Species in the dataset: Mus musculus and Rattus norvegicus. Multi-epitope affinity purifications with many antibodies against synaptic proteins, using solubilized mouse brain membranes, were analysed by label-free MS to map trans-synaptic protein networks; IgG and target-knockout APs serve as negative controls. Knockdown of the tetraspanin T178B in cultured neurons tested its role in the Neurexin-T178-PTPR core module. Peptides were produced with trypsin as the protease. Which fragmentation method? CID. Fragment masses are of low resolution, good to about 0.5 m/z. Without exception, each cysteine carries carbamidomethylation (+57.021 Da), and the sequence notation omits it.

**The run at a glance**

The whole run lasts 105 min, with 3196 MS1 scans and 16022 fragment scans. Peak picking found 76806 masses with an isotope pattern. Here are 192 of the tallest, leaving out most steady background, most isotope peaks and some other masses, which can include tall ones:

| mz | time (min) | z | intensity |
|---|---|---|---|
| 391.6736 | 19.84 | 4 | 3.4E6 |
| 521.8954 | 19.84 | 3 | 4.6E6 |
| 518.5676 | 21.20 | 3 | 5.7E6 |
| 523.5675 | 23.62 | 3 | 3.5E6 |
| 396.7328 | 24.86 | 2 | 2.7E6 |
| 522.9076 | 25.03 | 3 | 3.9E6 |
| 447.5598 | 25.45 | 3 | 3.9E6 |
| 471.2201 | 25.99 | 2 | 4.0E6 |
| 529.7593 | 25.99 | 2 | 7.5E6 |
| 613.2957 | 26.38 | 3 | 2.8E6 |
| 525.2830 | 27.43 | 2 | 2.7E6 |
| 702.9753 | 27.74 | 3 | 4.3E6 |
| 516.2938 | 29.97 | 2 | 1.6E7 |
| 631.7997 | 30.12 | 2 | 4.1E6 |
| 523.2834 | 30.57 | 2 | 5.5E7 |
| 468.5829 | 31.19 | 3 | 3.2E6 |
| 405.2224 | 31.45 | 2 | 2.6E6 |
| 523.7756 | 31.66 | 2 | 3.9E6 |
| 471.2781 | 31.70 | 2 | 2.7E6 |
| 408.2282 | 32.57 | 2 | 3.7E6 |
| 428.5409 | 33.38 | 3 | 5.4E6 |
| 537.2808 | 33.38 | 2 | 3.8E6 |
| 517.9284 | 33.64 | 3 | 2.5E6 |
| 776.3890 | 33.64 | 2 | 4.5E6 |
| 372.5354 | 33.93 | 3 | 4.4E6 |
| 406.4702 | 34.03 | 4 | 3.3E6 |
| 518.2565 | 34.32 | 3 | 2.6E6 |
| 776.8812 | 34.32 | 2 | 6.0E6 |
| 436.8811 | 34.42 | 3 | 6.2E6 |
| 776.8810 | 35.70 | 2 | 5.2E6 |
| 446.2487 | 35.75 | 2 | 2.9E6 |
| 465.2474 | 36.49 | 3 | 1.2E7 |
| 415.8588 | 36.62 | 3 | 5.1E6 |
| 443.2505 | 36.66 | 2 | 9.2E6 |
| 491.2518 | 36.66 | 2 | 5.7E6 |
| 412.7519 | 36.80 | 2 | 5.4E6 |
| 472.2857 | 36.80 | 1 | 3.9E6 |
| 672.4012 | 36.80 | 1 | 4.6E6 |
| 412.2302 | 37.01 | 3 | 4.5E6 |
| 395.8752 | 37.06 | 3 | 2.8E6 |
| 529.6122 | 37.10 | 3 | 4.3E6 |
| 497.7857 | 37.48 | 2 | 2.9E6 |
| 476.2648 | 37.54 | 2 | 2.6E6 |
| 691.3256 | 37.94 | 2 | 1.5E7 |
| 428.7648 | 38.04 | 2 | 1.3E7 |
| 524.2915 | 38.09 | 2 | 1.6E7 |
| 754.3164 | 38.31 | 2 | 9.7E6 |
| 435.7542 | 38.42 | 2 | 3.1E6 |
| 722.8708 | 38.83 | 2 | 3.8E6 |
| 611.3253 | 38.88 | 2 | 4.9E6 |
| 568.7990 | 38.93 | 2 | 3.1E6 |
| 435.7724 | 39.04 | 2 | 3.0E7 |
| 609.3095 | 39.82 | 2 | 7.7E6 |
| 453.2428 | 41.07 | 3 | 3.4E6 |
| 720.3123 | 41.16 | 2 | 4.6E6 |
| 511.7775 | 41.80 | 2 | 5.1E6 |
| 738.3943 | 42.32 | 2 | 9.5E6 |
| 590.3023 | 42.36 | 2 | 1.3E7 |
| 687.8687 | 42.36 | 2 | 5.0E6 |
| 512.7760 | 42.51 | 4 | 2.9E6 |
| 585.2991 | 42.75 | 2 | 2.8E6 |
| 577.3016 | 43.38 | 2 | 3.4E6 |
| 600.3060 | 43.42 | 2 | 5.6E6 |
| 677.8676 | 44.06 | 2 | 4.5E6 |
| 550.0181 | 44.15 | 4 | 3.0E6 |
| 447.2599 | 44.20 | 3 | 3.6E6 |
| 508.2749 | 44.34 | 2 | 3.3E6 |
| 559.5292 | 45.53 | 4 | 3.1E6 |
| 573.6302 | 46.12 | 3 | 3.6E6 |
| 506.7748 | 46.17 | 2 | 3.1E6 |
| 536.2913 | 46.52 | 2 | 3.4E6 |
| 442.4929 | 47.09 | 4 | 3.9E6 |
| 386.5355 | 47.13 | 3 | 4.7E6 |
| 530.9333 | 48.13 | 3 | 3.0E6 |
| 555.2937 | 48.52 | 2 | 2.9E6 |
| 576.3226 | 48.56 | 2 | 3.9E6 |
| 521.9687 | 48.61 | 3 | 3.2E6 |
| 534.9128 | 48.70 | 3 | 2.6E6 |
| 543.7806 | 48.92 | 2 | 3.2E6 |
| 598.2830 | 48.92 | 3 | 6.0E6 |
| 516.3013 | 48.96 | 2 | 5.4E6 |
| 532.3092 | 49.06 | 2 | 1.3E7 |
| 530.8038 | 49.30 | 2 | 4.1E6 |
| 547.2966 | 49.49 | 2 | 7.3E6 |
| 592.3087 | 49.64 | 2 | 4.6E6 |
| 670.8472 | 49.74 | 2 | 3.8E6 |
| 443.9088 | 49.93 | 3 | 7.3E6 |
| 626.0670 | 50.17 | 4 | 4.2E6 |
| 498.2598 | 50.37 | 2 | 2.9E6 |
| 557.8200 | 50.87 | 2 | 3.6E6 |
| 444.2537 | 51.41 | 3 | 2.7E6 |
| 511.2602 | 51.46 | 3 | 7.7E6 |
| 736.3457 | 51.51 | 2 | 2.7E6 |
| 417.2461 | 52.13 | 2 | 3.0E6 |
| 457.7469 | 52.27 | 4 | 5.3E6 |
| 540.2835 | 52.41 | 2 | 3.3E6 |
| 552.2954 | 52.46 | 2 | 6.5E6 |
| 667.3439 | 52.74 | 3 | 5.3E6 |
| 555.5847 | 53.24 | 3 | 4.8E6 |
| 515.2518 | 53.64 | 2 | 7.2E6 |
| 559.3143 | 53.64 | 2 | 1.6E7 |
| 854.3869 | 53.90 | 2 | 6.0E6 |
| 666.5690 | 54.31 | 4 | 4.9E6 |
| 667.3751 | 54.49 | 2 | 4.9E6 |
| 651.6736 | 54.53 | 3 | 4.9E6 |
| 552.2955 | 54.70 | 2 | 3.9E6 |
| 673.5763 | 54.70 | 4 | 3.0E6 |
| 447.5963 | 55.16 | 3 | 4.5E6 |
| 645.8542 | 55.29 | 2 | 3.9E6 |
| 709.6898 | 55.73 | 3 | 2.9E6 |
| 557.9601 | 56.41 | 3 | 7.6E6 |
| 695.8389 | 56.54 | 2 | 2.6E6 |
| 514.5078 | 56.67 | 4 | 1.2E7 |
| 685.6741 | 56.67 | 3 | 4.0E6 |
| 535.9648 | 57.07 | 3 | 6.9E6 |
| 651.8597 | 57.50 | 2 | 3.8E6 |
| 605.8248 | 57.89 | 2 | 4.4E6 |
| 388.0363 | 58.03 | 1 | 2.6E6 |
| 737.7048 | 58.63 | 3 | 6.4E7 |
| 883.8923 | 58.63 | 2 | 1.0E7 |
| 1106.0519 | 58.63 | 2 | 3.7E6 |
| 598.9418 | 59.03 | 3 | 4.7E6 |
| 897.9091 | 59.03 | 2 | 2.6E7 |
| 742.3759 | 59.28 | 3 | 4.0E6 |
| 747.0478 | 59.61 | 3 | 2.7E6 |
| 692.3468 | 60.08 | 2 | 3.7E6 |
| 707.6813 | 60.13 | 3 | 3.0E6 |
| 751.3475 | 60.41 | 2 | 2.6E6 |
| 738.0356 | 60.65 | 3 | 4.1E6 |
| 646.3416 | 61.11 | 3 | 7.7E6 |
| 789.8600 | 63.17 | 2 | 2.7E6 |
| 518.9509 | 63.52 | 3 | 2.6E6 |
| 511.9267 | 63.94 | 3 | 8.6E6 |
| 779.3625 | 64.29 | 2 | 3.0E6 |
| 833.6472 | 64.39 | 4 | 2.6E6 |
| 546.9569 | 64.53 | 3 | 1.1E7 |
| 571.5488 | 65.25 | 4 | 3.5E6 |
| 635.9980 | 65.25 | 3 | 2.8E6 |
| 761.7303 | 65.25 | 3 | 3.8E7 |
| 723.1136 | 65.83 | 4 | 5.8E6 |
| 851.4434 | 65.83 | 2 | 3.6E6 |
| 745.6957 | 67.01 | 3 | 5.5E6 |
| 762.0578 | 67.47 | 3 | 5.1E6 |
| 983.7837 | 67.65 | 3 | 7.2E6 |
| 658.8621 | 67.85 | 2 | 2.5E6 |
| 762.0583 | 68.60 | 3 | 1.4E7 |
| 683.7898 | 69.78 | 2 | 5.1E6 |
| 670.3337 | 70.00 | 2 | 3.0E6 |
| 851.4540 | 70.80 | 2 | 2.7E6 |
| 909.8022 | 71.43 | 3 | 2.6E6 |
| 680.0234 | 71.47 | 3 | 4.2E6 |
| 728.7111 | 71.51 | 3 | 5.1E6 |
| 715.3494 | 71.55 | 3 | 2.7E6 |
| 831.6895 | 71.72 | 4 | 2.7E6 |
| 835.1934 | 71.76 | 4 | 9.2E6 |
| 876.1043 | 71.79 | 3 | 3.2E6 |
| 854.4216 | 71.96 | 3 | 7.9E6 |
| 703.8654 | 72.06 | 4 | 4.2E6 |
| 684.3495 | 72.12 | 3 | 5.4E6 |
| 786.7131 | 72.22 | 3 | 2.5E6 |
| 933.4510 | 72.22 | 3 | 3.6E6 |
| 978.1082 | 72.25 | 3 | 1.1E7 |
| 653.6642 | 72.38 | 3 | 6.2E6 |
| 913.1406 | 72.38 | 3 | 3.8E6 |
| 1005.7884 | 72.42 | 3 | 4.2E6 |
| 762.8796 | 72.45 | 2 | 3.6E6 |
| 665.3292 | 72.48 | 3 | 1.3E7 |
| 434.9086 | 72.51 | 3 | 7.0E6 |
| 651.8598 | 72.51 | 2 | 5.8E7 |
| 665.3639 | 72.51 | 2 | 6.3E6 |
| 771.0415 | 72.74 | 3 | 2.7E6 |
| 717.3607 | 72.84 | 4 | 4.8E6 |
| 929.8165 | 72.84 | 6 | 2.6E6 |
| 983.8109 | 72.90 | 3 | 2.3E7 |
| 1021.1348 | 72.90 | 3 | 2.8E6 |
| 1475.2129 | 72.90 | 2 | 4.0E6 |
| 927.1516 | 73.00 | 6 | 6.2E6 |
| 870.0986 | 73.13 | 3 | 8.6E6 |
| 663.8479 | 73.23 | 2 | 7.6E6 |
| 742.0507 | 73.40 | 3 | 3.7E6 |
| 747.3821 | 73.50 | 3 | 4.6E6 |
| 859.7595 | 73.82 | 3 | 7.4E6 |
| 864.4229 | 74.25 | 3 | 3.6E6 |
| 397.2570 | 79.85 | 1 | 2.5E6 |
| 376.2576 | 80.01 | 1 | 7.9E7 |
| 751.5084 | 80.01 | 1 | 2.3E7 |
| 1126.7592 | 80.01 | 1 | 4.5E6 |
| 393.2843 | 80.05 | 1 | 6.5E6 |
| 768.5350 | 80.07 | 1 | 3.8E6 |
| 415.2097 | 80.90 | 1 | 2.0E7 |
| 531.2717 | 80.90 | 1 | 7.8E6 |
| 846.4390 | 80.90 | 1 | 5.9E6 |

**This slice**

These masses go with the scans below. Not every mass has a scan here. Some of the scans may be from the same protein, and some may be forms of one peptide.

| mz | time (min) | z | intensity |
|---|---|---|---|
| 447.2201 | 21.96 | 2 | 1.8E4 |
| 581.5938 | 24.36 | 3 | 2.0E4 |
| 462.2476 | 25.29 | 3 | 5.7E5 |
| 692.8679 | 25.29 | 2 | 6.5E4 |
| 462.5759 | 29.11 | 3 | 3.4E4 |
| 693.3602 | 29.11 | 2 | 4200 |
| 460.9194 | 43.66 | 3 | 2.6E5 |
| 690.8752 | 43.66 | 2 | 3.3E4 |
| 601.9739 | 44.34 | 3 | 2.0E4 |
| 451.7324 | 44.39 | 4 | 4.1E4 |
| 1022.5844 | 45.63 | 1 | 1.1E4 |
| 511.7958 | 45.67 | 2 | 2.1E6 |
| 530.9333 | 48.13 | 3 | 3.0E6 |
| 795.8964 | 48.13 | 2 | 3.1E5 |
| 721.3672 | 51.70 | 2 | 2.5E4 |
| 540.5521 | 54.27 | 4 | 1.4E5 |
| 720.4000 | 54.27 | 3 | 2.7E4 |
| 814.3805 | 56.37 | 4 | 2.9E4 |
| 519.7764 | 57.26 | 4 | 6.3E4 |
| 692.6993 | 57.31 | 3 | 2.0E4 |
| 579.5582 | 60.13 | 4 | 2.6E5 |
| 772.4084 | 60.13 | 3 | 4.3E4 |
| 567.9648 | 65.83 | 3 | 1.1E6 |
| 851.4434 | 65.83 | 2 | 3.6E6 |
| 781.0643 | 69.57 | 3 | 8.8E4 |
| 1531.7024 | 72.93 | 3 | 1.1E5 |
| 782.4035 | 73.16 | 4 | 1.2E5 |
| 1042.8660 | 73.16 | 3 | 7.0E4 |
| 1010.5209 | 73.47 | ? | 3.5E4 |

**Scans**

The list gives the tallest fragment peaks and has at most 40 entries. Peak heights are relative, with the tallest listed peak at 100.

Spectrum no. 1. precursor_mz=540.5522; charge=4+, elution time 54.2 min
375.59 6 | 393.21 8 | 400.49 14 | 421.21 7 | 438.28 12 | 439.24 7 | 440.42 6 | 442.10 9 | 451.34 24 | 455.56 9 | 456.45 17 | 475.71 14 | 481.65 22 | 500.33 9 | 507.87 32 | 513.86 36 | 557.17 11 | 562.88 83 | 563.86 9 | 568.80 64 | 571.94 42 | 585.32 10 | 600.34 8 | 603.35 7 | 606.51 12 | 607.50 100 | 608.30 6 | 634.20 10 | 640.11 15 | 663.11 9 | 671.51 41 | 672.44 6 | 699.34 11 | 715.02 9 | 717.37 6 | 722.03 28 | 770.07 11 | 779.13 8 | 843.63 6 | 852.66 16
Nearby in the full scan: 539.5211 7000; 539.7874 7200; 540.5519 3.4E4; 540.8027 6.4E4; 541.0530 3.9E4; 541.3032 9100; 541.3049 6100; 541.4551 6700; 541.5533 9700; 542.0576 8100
ID: QLTIFNTQAQIAIGGKDKGR
Confidence: 0.99
Source protein: Neurexin-3 (Nrxn3, Q6P9K9)
Explained peaks: b4-H2O (438.28), y9(2+) (451.34), b4 (456.45), y10(2+) (507.87), y16(3+) (568.80), y11(2+) (571.94), b5-H2O or y5-H2O (585.32), y17(3+) (606.51), y12(2+) (607.50), y13(2+) (671.51), b6-H2O or y7-H2O (699.34), y14(2+) or b13(2+) (722.03), b15-H2O(2+) or y15-H2O(2+) (770.07), y16(2+) (852.66)

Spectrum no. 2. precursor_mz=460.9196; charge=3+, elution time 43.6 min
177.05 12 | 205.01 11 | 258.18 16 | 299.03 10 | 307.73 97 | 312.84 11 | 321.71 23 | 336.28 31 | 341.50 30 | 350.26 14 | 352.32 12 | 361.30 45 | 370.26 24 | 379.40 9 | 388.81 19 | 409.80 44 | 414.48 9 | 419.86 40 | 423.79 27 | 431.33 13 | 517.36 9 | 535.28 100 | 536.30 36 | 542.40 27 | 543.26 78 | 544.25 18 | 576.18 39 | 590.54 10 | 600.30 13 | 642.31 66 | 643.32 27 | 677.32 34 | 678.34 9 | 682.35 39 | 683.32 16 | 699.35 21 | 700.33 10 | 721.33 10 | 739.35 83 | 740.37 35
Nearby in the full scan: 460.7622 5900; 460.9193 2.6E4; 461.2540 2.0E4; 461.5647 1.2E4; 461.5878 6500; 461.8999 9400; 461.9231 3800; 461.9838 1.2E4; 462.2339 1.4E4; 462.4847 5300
ID: SDRLAVGFSTTVK
Confidence: 0.90
Source protein: Neurexin-3 (Nrxn3, Q6P9K9)
Explained peaks: b6-H2O(2+) (312.84), b6(2+) (321.71), y6(2+) or b7-H2O(2+) (341.50), b7(2+) (350.26), y7(2+) (370.26), y8(2+) (419.86), b8(2+) (423.79), y5 (535.28), y5 13C (536.30), b5 (543.26), b5 13C (544.25), b6 (642.31), b6 13C (643.32), y6 (682.35), y6 13C (683.32), b7 (699.35), b7 13C (700.33), y7-H2O (721.33), y7 (739.35), y7 13C (740.37)

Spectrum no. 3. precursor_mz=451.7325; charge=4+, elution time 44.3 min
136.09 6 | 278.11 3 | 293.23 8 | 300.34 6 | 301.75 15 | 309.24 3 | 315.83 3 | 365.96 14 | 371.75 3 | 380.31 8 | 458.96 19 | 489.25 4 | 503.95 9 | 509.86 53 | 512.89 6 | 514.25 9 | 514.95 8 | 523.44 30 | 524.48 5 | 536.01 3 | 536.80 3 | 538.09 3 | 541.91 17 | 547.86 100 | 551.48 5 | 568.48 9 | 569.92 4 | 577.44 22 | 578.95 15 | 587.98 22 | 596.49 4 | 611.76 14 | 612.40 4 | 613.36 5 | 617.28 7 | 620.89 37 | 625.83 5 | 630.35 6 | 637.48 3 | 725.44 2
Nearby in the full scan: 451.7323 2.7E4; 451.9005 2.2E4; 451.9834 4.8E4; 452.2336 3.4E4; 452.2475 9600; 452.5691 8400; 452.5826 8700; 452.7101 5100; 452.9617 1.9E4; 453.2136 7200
ID: YNRPVEEWLQEKGR
Confidence: 0.99
Source protein: Neurexin-3 (Nrxn3, Q6P9K9)
Explained peaks: b2 (278.11), y5(2+) (309.24), b5(2+) (315.83), y6(2+) (365.96), b6(2+) (380.31), y7(2+) (458.96), y4 (489.25), y12-H2O(3+) or y12-NH3(3+) (503.95), y12(3+) (509.86), b4-NH3 or y8-H2O(2+) (514.25), y8(2+) (523.44), y13(3+) (547.86), y9-H2O(2+) (578.95), y9(2+) (587.98), b5-H2O (612.40), b5-NH3 (613.36), y5 (617.28), b5 (630.35), y10(2+) (637.48)

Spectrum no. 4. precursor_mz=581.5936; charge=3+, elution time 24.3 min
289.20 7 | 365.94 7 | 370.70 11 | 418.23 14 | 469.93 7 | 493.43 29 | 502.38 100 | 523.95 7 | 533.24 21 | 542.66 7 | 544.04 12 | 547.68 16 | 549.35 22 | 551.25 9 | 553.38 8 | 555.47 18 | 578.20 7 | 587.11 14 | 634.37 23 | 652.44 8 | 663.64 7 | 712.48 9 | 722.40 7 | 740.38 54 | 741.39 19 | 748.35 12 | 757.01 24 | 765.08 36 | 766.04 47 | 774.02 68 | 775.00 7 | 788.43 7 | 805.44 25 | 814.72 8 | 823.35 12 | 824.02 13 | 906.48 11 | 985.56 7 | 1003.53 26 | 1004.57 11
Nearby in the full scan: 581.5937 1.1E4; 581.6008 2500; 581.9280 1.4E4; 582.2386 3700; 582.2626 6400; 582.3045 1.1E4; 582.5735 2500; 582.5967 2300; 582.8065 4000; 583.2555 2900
ID: PVNEHYPTGNTDNER
Confidence: 0.99
Source protein: Neurexin-3 (Nrxn3, Q6P9K9)
Explained peaks: b5(2+) (289.20), b6(2+) (370.70), y3 (418.23), b8(2+) (469.93), y9-H2O(2+) (493.43), y9(2+) (502.38), y4 (533.24), a5 or y14(3+) (549.35), b10(2+) (555.47), y5 (634.37), y11(2+) (652.44), b12(2+) (663.64), b6-H2O (722.40), b6 (740.38), b6 13C (741.39), y6 (748.35), y13-H2O(2+) (765.08), y13(2+) (774.02), y7-NH3 (788.43), y7 (805.44), y14(2+) (823.35), y8 (906.48), y9-H2O (985.56), y9 (1003.53), y9 13C (1004.57)

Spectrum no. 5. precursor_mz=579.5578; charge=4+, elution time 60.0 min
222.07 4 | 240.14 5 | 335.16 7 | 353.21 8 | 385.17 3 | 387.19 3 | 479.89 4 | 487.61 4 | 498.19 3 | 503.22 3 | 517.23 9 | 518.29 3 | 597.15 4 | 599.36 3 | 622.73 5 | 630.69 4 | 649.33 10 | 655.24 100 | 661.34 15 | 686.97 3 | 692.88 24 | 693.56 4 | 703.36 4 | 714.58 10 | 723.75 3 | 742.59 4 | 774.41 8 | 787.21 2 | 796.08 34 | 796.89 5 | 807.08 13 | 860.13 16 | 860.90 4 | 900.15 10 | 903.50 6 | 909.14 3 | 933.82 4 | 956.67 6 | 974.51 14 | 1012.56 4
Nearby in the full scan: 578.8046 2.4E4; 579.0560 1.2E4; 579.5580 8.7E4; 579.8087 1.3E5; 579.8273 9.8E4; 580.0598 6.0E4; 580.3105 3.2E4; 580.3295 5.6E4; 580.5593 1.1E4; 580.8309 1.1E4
ID: (-17.03)-QKIPFKYNRPVEEWLQEK
Confidence: 0.99
Source protein: Neurexin-3 (Nrxn3, Q6P9K9)
Explained peaks: b2-H2O (222.07), b2 (240.14), b3-H2O (335.16), b3 (353.21), y4 (517.23), y4 13C (518.29), b5 (597.15), y15(3+) (655.24), y16(3+) (692.88), y5 (703.36), y11(2+) (714.58), b12(2+) (742.59), y12(2+) (796.08), b13(2+) (807.08), y13(2+) (860.13), b14(2+) (900.15), b15(2+) (956.67), a8 (974.51)

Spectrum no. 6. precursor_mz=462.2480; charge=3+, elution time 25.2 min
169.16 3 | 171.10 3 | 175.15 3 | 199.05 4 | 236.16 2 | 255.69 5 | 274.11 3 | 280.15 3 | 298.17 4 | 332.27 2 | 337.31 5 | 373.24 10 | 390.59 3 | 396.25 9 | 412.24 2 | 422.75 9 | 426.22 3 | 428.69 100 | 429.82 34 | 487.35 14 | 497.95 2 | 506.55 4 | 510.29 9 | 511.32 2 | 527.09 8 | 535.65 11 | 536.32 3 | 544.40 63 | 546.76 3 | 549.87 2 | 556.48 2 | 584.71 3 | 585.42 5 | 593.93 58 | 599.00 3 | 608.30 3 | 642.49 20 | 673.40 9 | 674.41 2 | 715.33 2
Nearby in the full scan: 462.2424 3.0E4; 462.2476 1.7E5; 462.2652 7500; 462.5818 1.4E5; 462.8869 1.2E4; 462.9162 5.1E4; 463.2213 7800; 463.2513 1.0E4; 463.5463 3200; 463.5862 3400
ID: TPVNDGKYHVVR
Confidence: 0.99
Source protein: Neurexin-3 (Nrxn3, Q6P9K9)
Explained peaks: a2 (171.10), y1 (175.15), b2 (199.05), y4(2+) (255.69), y2 (274.11), b3-H2O (280.15), b3 (298.17), y5(2+) (337.31), y3 (373.24), y10(3+) (396.25), b4 (412.24), y11(3+) (428.69), y8(2+) (487.35), y4 (510.29), y4 13C (511.32), y9(2+) (544.40), b10(2+) (556.48), y10(2+) (593.93), y11(2+) (642.49), y5 (673.40), y5 13C (674.41)

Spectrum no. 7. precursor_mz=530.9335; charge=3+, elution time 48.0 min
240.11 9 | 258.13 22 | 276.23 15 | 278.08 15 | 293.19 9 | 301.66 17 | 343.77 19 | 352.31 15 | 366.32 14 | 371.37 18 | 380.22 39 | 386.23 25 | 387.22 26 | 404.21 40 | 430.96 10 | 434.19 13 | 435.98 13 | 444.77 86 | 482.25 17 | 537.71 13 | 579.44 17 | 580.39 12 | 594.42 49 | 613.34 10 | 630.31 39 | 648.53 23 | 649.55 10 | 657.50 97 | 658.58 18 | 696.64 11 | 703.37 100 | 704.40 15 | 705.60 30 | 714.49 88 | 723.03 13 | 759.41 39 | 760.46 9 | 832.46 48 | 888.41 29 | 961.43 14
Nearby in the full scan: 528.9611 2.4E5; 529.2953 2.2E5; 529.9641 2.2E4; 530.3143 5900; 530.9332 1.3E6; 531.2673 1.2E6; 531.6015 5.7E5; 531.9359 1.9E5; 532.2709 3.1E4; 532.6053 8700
Relative to scan 3, this peptide measures about 213.12 Da lighter. Shared peaks include scan 3's b2, b5 and b6(2+). Moved by the same mass, divided by the ion's charge: scan 3's y4 to 276.23 (y2 here), y5 to 404.21 (y3 here), y7(2+) to 352.31 (y5(2+) here).
ID: YNRPVEEWLQEK
Confidence: 0.99
Source protein: Neurexin-3 (Nrxn3, Q6P9K9)
Explained peaks: y2-H2O (258.13), y2 (276.23), b2 (278.08), y5(2+) (352.31), b6-H2O(2+) (371.37), b6(2+) (380.22), y3-H2O (386.23), y3-NH3 (387.22), y3 (404.21), b3 (434.19), b7(2+) (444.77), b8(2+) (537.71), y9(2+) (579.44), b9(2+) (594.42), b5-NH3 (613.34), b5 (630.31), y10-H2O(2+) (648.53), y10(2+) (657.50), y5 (703.37), y5 13C (704.40), y11(2+) (714.49), b11(2+) (723.03), b6 (759.41), b6 13C (760.46), y6 (832.46), b7 (888.41), y7 (961.43)

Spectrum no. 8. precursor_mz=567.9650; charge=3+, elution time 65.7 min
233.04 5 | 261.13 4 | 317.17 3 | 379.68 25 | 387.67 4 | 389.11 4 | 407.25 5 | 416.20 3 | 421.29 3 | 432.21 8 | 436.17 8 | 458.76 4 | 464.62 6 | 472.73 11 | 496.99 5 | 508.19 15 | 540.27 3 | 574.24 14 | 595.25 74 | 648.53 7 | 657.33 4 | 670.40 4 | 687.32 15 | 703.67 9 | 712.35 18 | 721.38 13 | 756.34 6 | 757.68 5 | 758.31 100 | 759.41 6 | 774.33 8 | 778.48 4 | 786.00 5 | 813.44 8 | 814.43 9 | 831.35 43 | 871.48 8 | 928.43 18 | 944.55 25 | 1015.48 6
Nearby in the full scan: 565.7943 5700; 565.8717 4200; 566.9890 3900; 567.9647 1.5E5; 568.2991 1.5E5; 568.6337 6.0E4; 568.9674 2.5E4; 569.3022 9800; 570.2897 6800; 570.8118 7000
ID: LFQGQLSGLYYDGLK
Confidence: 0.99
Source protein: Neurexin-3 (Nrxn3, Q6P9K9)
Explained peaks: a2 (233.04), b2 (261.13), y3 (317.17), y6(2+) (379.68), b7(2+) (387.67), b3 (389.11), b8-H2O(2+) (407.25), b8(2+) (416.20), y4 (432.21), y7(2+) (436.17), y8(2+) (464.62), b9(2+) (472.73), y9(2+) (508.19), b5 (574.24), y5 (595.25), y12(2+) (657.33), b6-NH3 (670.40), b6 (687.32), y13-H2O(2+) (712.35), y13(2+) (721.38), b7-H2O (756.34), y6 (758.31), y6 13C (759.41), b7 (774.33), b14(2+) (778.48), b8-H2O (813.44), b8 (831.35), y7 (871.48), y8 (928.43), b9 (944.55), y9 (1015.48)

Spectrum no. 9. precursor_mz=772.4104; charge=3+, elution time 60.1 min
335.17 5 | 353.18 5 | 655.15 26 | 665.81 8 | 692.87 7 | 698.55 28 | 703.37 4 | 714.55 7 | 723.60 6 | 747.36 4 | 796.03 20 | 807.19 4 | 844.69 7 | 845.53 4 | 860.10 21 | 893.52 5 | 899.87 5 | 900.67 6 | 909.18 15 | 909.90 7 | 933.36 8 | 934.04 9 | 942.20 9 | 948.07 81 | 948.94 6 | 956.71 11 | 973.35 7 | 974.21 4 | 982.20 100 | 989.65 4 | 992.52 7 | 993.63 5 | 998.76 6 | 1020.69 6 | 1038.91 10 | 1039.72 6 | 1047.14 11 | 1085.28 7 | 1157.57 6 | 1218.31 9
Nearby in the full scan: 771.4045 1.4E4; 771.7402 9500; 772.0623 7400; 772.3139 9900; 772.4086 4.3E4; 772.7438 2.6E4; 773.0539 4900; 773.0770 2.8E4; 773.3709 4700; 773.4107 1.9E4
Same neutral mass as scan 5, at another charge and at about the same time. The peaks in common include that scan's b14(2+), b15(2+), y5, y11(2+), y12(2+), y13(2+), y15(3+) and y16(3+).
ID: (-17.03)-QKIPFKYNRPVEEWLQEK
Confidence: 0.99
Source protein: Neurexin-3 (Nrxn3, Q6P9K9)
Explained peaks: b3-H2O (335.17), b3 (353.18), y15(3+) (655.15), y16(3+) (692.87), y5 (703.37), y11(2+) (714.55), y12(2+) (796.03), b13(2+) (807.19), y13(2+) (860.10), b14(2+) (899.87), y14(2+) (933.36), b15(2+) (956.71), y15(2+) (982.20), b16(2+) (1020.69), y16(2+) (1038.91), b17(2+) (1085.28), y9 (1157.57)

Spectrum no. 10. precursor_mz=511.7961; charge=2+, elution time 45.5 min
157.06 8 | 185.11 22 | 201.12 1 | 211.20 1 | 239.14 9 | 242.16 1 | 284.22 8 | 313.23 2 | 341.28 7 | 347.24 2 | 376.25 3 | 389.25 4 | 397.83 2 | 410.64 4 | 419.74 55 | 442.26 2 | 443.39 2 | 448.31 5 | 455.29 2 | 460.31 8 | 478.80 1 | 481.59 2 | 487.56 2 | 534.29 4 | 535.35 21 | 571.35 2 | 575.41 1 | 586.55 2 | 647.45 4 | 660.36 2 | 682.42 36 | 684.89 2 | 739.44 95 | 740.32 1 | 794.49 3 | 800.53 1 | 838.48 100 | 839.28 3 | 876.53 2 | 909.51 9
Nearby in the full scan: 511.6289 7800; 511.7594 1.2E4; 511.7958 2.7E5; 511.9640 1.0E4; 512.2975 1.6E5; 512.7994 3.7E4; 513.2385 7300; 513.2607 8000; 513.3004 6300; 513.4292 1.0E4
Against scan 2, this peptide measures about 358.16 Da lighter. The peaks in common include that scan's y5, y6, y7 and y8(2+). Moved by the same mass: scan 2's b5 to 185.11 (b2 here), b6 to 284.22 (b3 here), b7 to 341.28 (b4 here).
ID: LAVGFSTTVK
Confidence: 0.99
Source protein: Neurexin-3 (Nrxn3, Q6P9K9)
Explained peaks: a2 (157.06), b2 (185.11), b3 (284.22), a4 (313.23), b4 (341.28), y3 (347.24), y8(2+) (419.74), y4 (448.31), a5 (460.31), y5 (535.35), y6 (682.42), y7 (739.44), y7 13C (740.32), y8 (838.48), y8 13C (839.28), b9 (876.53), y9 (909.51)

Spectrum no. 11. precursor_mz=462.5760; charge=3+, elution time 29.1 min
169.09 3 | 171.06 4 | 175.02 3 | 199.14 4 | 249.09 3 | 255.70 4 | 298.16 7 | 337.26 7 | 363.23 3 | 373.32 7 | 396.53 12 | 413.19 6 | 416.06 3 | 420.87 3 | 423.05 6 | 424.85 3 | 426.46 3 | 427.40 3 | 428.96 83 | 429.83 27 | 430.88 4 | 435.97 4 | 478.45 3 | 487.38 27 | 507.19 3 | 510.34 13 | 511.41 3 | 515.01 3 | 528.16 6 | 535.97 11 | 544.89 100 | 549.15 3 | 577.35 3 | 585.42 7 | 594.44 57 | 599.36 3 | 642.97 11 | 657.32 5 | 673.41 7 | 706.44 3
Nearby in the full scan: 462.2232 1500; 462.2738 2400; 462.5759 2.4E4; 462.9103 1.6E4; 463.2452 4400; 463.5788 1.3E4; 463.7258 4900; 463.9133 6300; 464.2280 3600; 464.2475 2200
Against scan 6, this peptide measures about 0.98 Da heavier. The peaks in common include that scan's y4, y5, y5(2+), y8(2+), y9(2+), y10(3+), y11(2+) and y11(3+).
ID: TPVN(+0.98)DGKYHVVR
Confidence: 0.99
Source protein: Neurexin-3 (Nrxn3, Q6P9K9)
Explained peaks: b2 (199.14), b3 (298.16), y5(2+) (337.26), y3 (373.32), y10(3+) (396.53), b4 (413.19), y11(3+) (428.96), y8(2+) (487.38), y4 (510.34), y4 13C (511.41), b5 (528.16), y9-H2O(2+) (535.97), y9(2+) (544.89), y10(2+) (594.44), y11(2+) (642.97), y5 (673.41)

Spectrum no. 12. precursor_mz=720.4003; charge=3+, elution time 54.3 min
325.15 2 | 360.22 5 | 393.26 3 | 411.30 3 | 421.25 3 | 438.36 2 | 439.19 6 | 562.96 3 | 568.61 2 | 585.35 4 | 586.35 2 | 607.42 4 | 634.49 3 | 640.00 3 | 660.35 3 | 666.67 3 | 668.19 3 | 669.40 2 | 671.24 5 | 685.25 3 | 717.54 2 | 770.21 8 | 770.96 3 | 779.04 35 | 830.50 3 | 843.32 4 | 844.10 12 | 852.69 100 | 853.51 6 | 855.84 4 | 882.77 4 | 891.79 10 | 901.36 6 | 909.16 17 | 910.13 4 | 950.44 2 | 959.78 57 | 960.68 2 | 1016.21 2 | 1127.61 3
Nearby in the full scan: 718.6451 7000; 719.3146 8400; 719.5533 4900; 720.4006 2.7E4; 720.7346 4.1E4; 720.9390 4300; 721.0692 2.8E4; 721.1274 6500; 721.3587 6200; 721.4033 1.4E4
ID: QLTIFNTQAQIAIGGKDKGR
Confidence: 0.99
Source protein: Neurexin-3 (Nrxn3, Q6P9K9)
Explained peaks: b3-H2O (325.15), y3 (360.22), y12(2+) (607.42), y6 (660.35), y15(2+) or b15(2+) (779.04), y8 (830.50), y16(2+) (852.69), b17-H2O(2+) (891.79), y9 (901.36), y17(2+) (909.16), y18(2+) (959.78), y19(2+) (1016.21), b10-H2O (1127.61)

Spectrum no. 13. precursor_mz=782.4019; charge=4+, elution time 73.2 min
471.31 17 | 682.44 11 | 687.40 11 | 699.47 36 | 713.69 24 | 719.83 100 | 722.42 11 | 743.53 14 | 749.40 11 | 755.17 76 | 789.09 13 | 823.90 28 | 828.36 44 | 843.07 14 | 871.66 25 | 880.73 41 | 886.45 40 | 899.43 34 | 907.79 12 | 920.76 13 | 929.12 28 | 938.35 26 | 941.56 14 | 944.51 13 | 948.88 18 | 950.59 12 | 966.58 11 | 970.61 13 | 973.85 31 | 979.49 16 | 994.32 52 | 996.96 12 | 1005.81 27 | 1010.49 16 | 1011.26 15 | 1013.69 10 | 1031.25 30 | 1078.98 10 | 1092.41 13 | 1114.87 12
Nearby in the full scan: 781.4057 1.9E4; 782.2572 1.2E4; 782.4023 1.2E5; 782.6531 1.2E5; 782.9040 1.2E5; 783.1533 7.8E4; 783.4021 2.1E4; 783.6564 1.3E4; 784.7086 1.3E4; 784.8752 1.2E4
Compared with scan 8, this peptide measures about 1424.71 Da heavier. Recurring here: that scan's b6 and b9. Moved by the same mass, divided by the ion's charge: scan 8's y6(2+) to 1092.41 (y19(2+) here).
ID: LFQGQLSGLYYDGLKVLNM(+15.99)AAENNPNIK
Confidence: 0.99
Source protein: Neurexin-3 (Nrxn3, Q6P9K9)
Explained peaks: y4 (471.31), y6-NH3 (682.44), b6 (687.40), y6 (699.47), y7 (828.36), y16(2+) (871.66), y8 (899.43), y17(2+) (929.12), b9 (944.51), b17(2+) (948.88), y9 (970.61), b18(2+) (1005.81), y18(2+) (1010.49), b19(2+) (1078.98), y19(2+) (1092.41), b20(2+) (1114.87)

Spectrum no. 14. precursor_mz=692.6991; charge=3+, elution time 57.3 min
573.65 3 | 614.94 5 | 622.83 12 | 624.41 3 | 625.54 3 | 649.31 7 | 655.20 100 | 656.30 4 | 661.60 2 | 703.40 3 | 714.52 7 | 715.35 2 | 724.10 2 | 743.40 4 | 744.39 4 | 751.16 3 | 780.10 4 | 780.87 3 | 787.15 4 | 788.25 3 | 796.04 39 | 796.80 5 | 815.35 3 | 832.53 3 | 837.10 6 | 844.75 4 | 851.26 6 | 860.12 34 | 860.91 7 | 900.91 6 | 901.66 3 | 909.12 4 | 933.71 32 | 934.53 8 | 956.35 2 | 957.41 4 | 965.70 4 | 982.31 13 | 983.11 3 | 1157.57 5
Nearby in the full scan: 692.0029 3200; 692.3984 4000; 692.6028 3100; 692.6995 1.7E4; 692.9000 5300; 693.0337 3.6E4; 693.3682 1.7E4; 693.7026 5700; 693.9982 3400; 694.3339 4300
Relative to scan 7, this peptide measures about 485.30 Da heavier. Shared peaks include that scan's y5, y6 and y11(2+). Moved by the same mass, divided by the ion's charge: scan 7's b9(2+) to 837.10 (b13(2+) here).
ID: IPFKYNRPVEEWLQEK
Confidence: 0.99
Source protein: Neurexin-3 (Nrxn3, Q6P9K9)
Explained peaks: b10(2+) or y14(3+) (622.83), b5 (649.31), y15(3+) (655.20), y5 (703.40), y11(2+) (714.52), y12(2+) (796.04), y6 (832.53), b13(2+) (837.10), y13(2+) (860.12), y14(2+) (933.71), y15(2+) (982.31), y9 (1157.57)

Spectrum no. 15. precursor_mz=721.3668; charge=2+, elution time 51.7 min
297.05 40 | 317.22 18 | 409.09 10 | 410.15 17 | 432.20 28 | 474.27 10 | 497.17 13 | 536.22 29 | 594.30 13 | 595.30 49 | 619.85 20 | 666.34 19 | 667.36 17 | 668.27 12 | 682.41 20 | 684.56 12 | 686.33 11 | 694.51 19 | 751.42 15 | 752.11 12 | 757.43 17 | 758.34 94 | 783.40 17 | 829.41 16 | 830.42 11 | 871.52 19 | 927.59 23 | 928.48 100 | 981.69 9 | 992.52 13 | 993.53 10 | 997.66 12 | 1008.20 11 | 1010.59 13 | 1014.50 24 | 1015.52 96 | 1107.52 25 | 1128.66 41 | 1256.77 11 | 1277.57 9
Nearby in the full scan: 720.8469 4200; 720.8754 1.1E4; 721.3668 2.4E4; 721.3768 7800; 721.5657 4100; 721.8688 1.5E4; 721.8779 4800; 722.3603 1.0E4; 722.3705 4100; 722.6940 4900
Against scan 8, the neutral mass is about 260.15 Da lighter. The peaks in common include scan 8's y3, y4, y5, y6, y7, y8 and y9.
ID: QGQLSGLYYDGLK
Confidence: 0.99
Source protein: Neurexin-3 (Nrxn3, Q6P9K9)
Explained peaks: b3-NH3 (297.05), y3 (317.22), b4-NH3 (410.15), y4 (432.20), b5-NH3 (497.17), y5 (595.30), y11-H2O(2+) (619.85), b7-H2O (666.34), y6 (758.34), b8-H2O (829.41), y7 (871.52), y8 (928.48), b9-H2O (992.52), b9-H2O 13C (993.53), b9 (1010.59), y9 (1015.52), b10-H2O (1107.52), y10 (1128.66), y11 (1256.77), b12-H2O (1277.57)

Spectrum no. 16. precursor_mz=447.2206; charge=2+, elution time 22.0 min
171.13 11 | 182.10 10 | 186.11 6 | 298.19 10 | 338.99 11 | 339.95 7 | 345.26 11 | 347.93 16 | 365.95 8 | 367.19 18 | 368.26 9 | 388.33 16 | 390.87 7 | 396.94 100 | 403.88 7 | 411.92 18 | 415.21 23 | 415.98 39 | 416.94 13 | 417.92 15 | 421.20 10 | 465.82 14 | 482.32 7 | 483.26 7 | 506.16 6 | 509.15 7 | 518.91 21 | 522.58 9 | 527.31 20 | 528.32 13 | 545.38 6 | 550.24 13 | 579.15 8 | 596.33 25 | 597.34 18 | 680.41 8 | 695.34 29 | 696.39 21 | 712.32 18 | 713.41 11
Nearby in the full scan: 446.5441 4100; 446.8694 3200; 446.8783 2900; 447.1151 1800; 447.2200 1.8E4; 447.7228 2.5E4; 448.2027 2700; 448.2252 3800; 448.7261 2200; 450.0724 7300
Compared with scan 6, this peptide measures about 491.30 Da lighter. Recurring here: scan 6's b3. Shifted by that mass, divided by the ion's charge: scan 6's y5 to 182.10 (y1 here), y11(2+) to 396.94 (y7(2+) here).
ID: TPVNDGKY
Confidence: 0.99
Source protein: Neurexin-3 (Nrxn3, Q6P9K9)
Explained peaks: a2 (171.13), y1 (182.10), b3 (298.19), y3 (367.19), y7(2+) (396.94), y4 (482.32), b5-H2O (509.15), b5 (527.31), y5 (596.33), y6 (695.34), b7 (712.32)

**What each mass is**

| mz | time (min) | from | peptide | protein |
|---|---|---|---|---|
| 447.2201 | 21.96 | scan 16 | TPVNDGKY | Nrxn3 |
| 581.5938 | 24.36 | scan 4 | PVNEHYPTGNTDNER | Nrxn3 |
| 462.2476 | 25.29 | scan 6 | TPVNDGKYHVVR | Nrxn3 |
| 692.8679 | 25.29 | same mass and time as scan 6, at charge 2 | TPVNDGKYHVVR | Nrxn3 |
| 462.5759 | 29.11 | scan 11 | TPVN(+0.98)DGKYHVVR | Nrxn3 |
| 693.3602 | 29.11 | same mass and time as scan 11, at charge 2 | TPVN(+0.98)DGKYHVVR | Nrxn3 |
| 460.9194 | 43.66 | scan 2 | SDRLAVGFSTTVK | Nrxn3 |
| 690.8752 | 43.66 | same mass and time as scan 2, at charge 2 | SDRLAVGFSTTVK | Nrxn3 |
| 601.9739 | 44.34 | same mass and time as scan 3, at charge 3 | YNRPVEEWLQEKGR | Nrxn3 |
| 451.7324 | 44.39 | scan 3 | YNRPVEEWLQEKGR | Nrxn3 |
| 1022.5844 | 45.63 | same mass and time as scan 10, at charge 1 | LAVGFSTTVK | Nrxn3 |
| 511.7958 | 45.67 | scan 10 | LAVGFSTTVK | Nrxn3 |
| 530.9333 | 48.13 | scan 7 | YNRPVEEWLQEK | Nrxn3 |
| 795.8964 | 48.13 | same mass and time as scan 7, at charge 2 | YNRPVEEWLQEK | Nrxn3 |
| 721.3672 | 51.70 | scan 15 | QGQLSGLYYDGLK | Nrxn3 |
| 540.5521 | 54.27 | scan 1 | QLTIFNTQAQIAIGGKDKGR | Nrxn3 |
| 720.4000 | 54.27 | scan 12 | QLTIFNTQAQIAIGGKDKGR | Nrxn3 |
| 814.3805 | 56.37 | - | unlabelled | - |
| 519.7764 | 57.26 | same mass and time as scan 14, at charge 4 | IPFKYNRPVEEWLQEK | Nrxn3 |
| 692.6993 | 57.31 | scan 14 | IPFKYNRPVEEWLQEK | Nrxn3 |
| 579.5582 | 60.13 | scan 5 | (-17.03)-QKIPFKYNRPVEEWLQEK | Nrxn3 |
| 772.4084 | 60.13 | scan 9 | (-17.03)-QKIPFKYNRPVEEWLQEK | Nrxn3 |
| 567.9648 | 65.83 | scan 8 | LFQGQLSGLYYDGLK | Nrxn3 |
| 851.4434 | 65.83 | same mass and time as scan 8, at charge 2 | LFQGQLSGLYYDGLK | Nrxn3 |
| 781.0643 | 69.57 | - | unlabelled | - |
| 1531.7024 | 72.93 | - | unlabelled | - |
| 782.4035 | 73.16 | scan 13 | LFQGQLSGLYYDGLKVLNM(+15.99)AAENNPNIK | Nrxn3 |
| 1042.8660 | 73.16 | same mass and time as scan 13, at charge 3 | LFQGQLSGLYYDGLKVLNM(+15.99)AAENNPNIK | Nrxn3 |
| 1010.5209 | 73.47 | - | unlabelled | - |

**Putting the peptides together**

- Scans 1, 2, 3, 4, 5, 6, 7, 8, 9, 10, 11, 12, 13, 14, 15 and 16: 13 peptides of Neurexin-3 (Nrxn3, Q6P9K9). These scans cover residues 1115-1127, 1171-1182, 1198-1212 and 1218-1285 of its 1571 residues.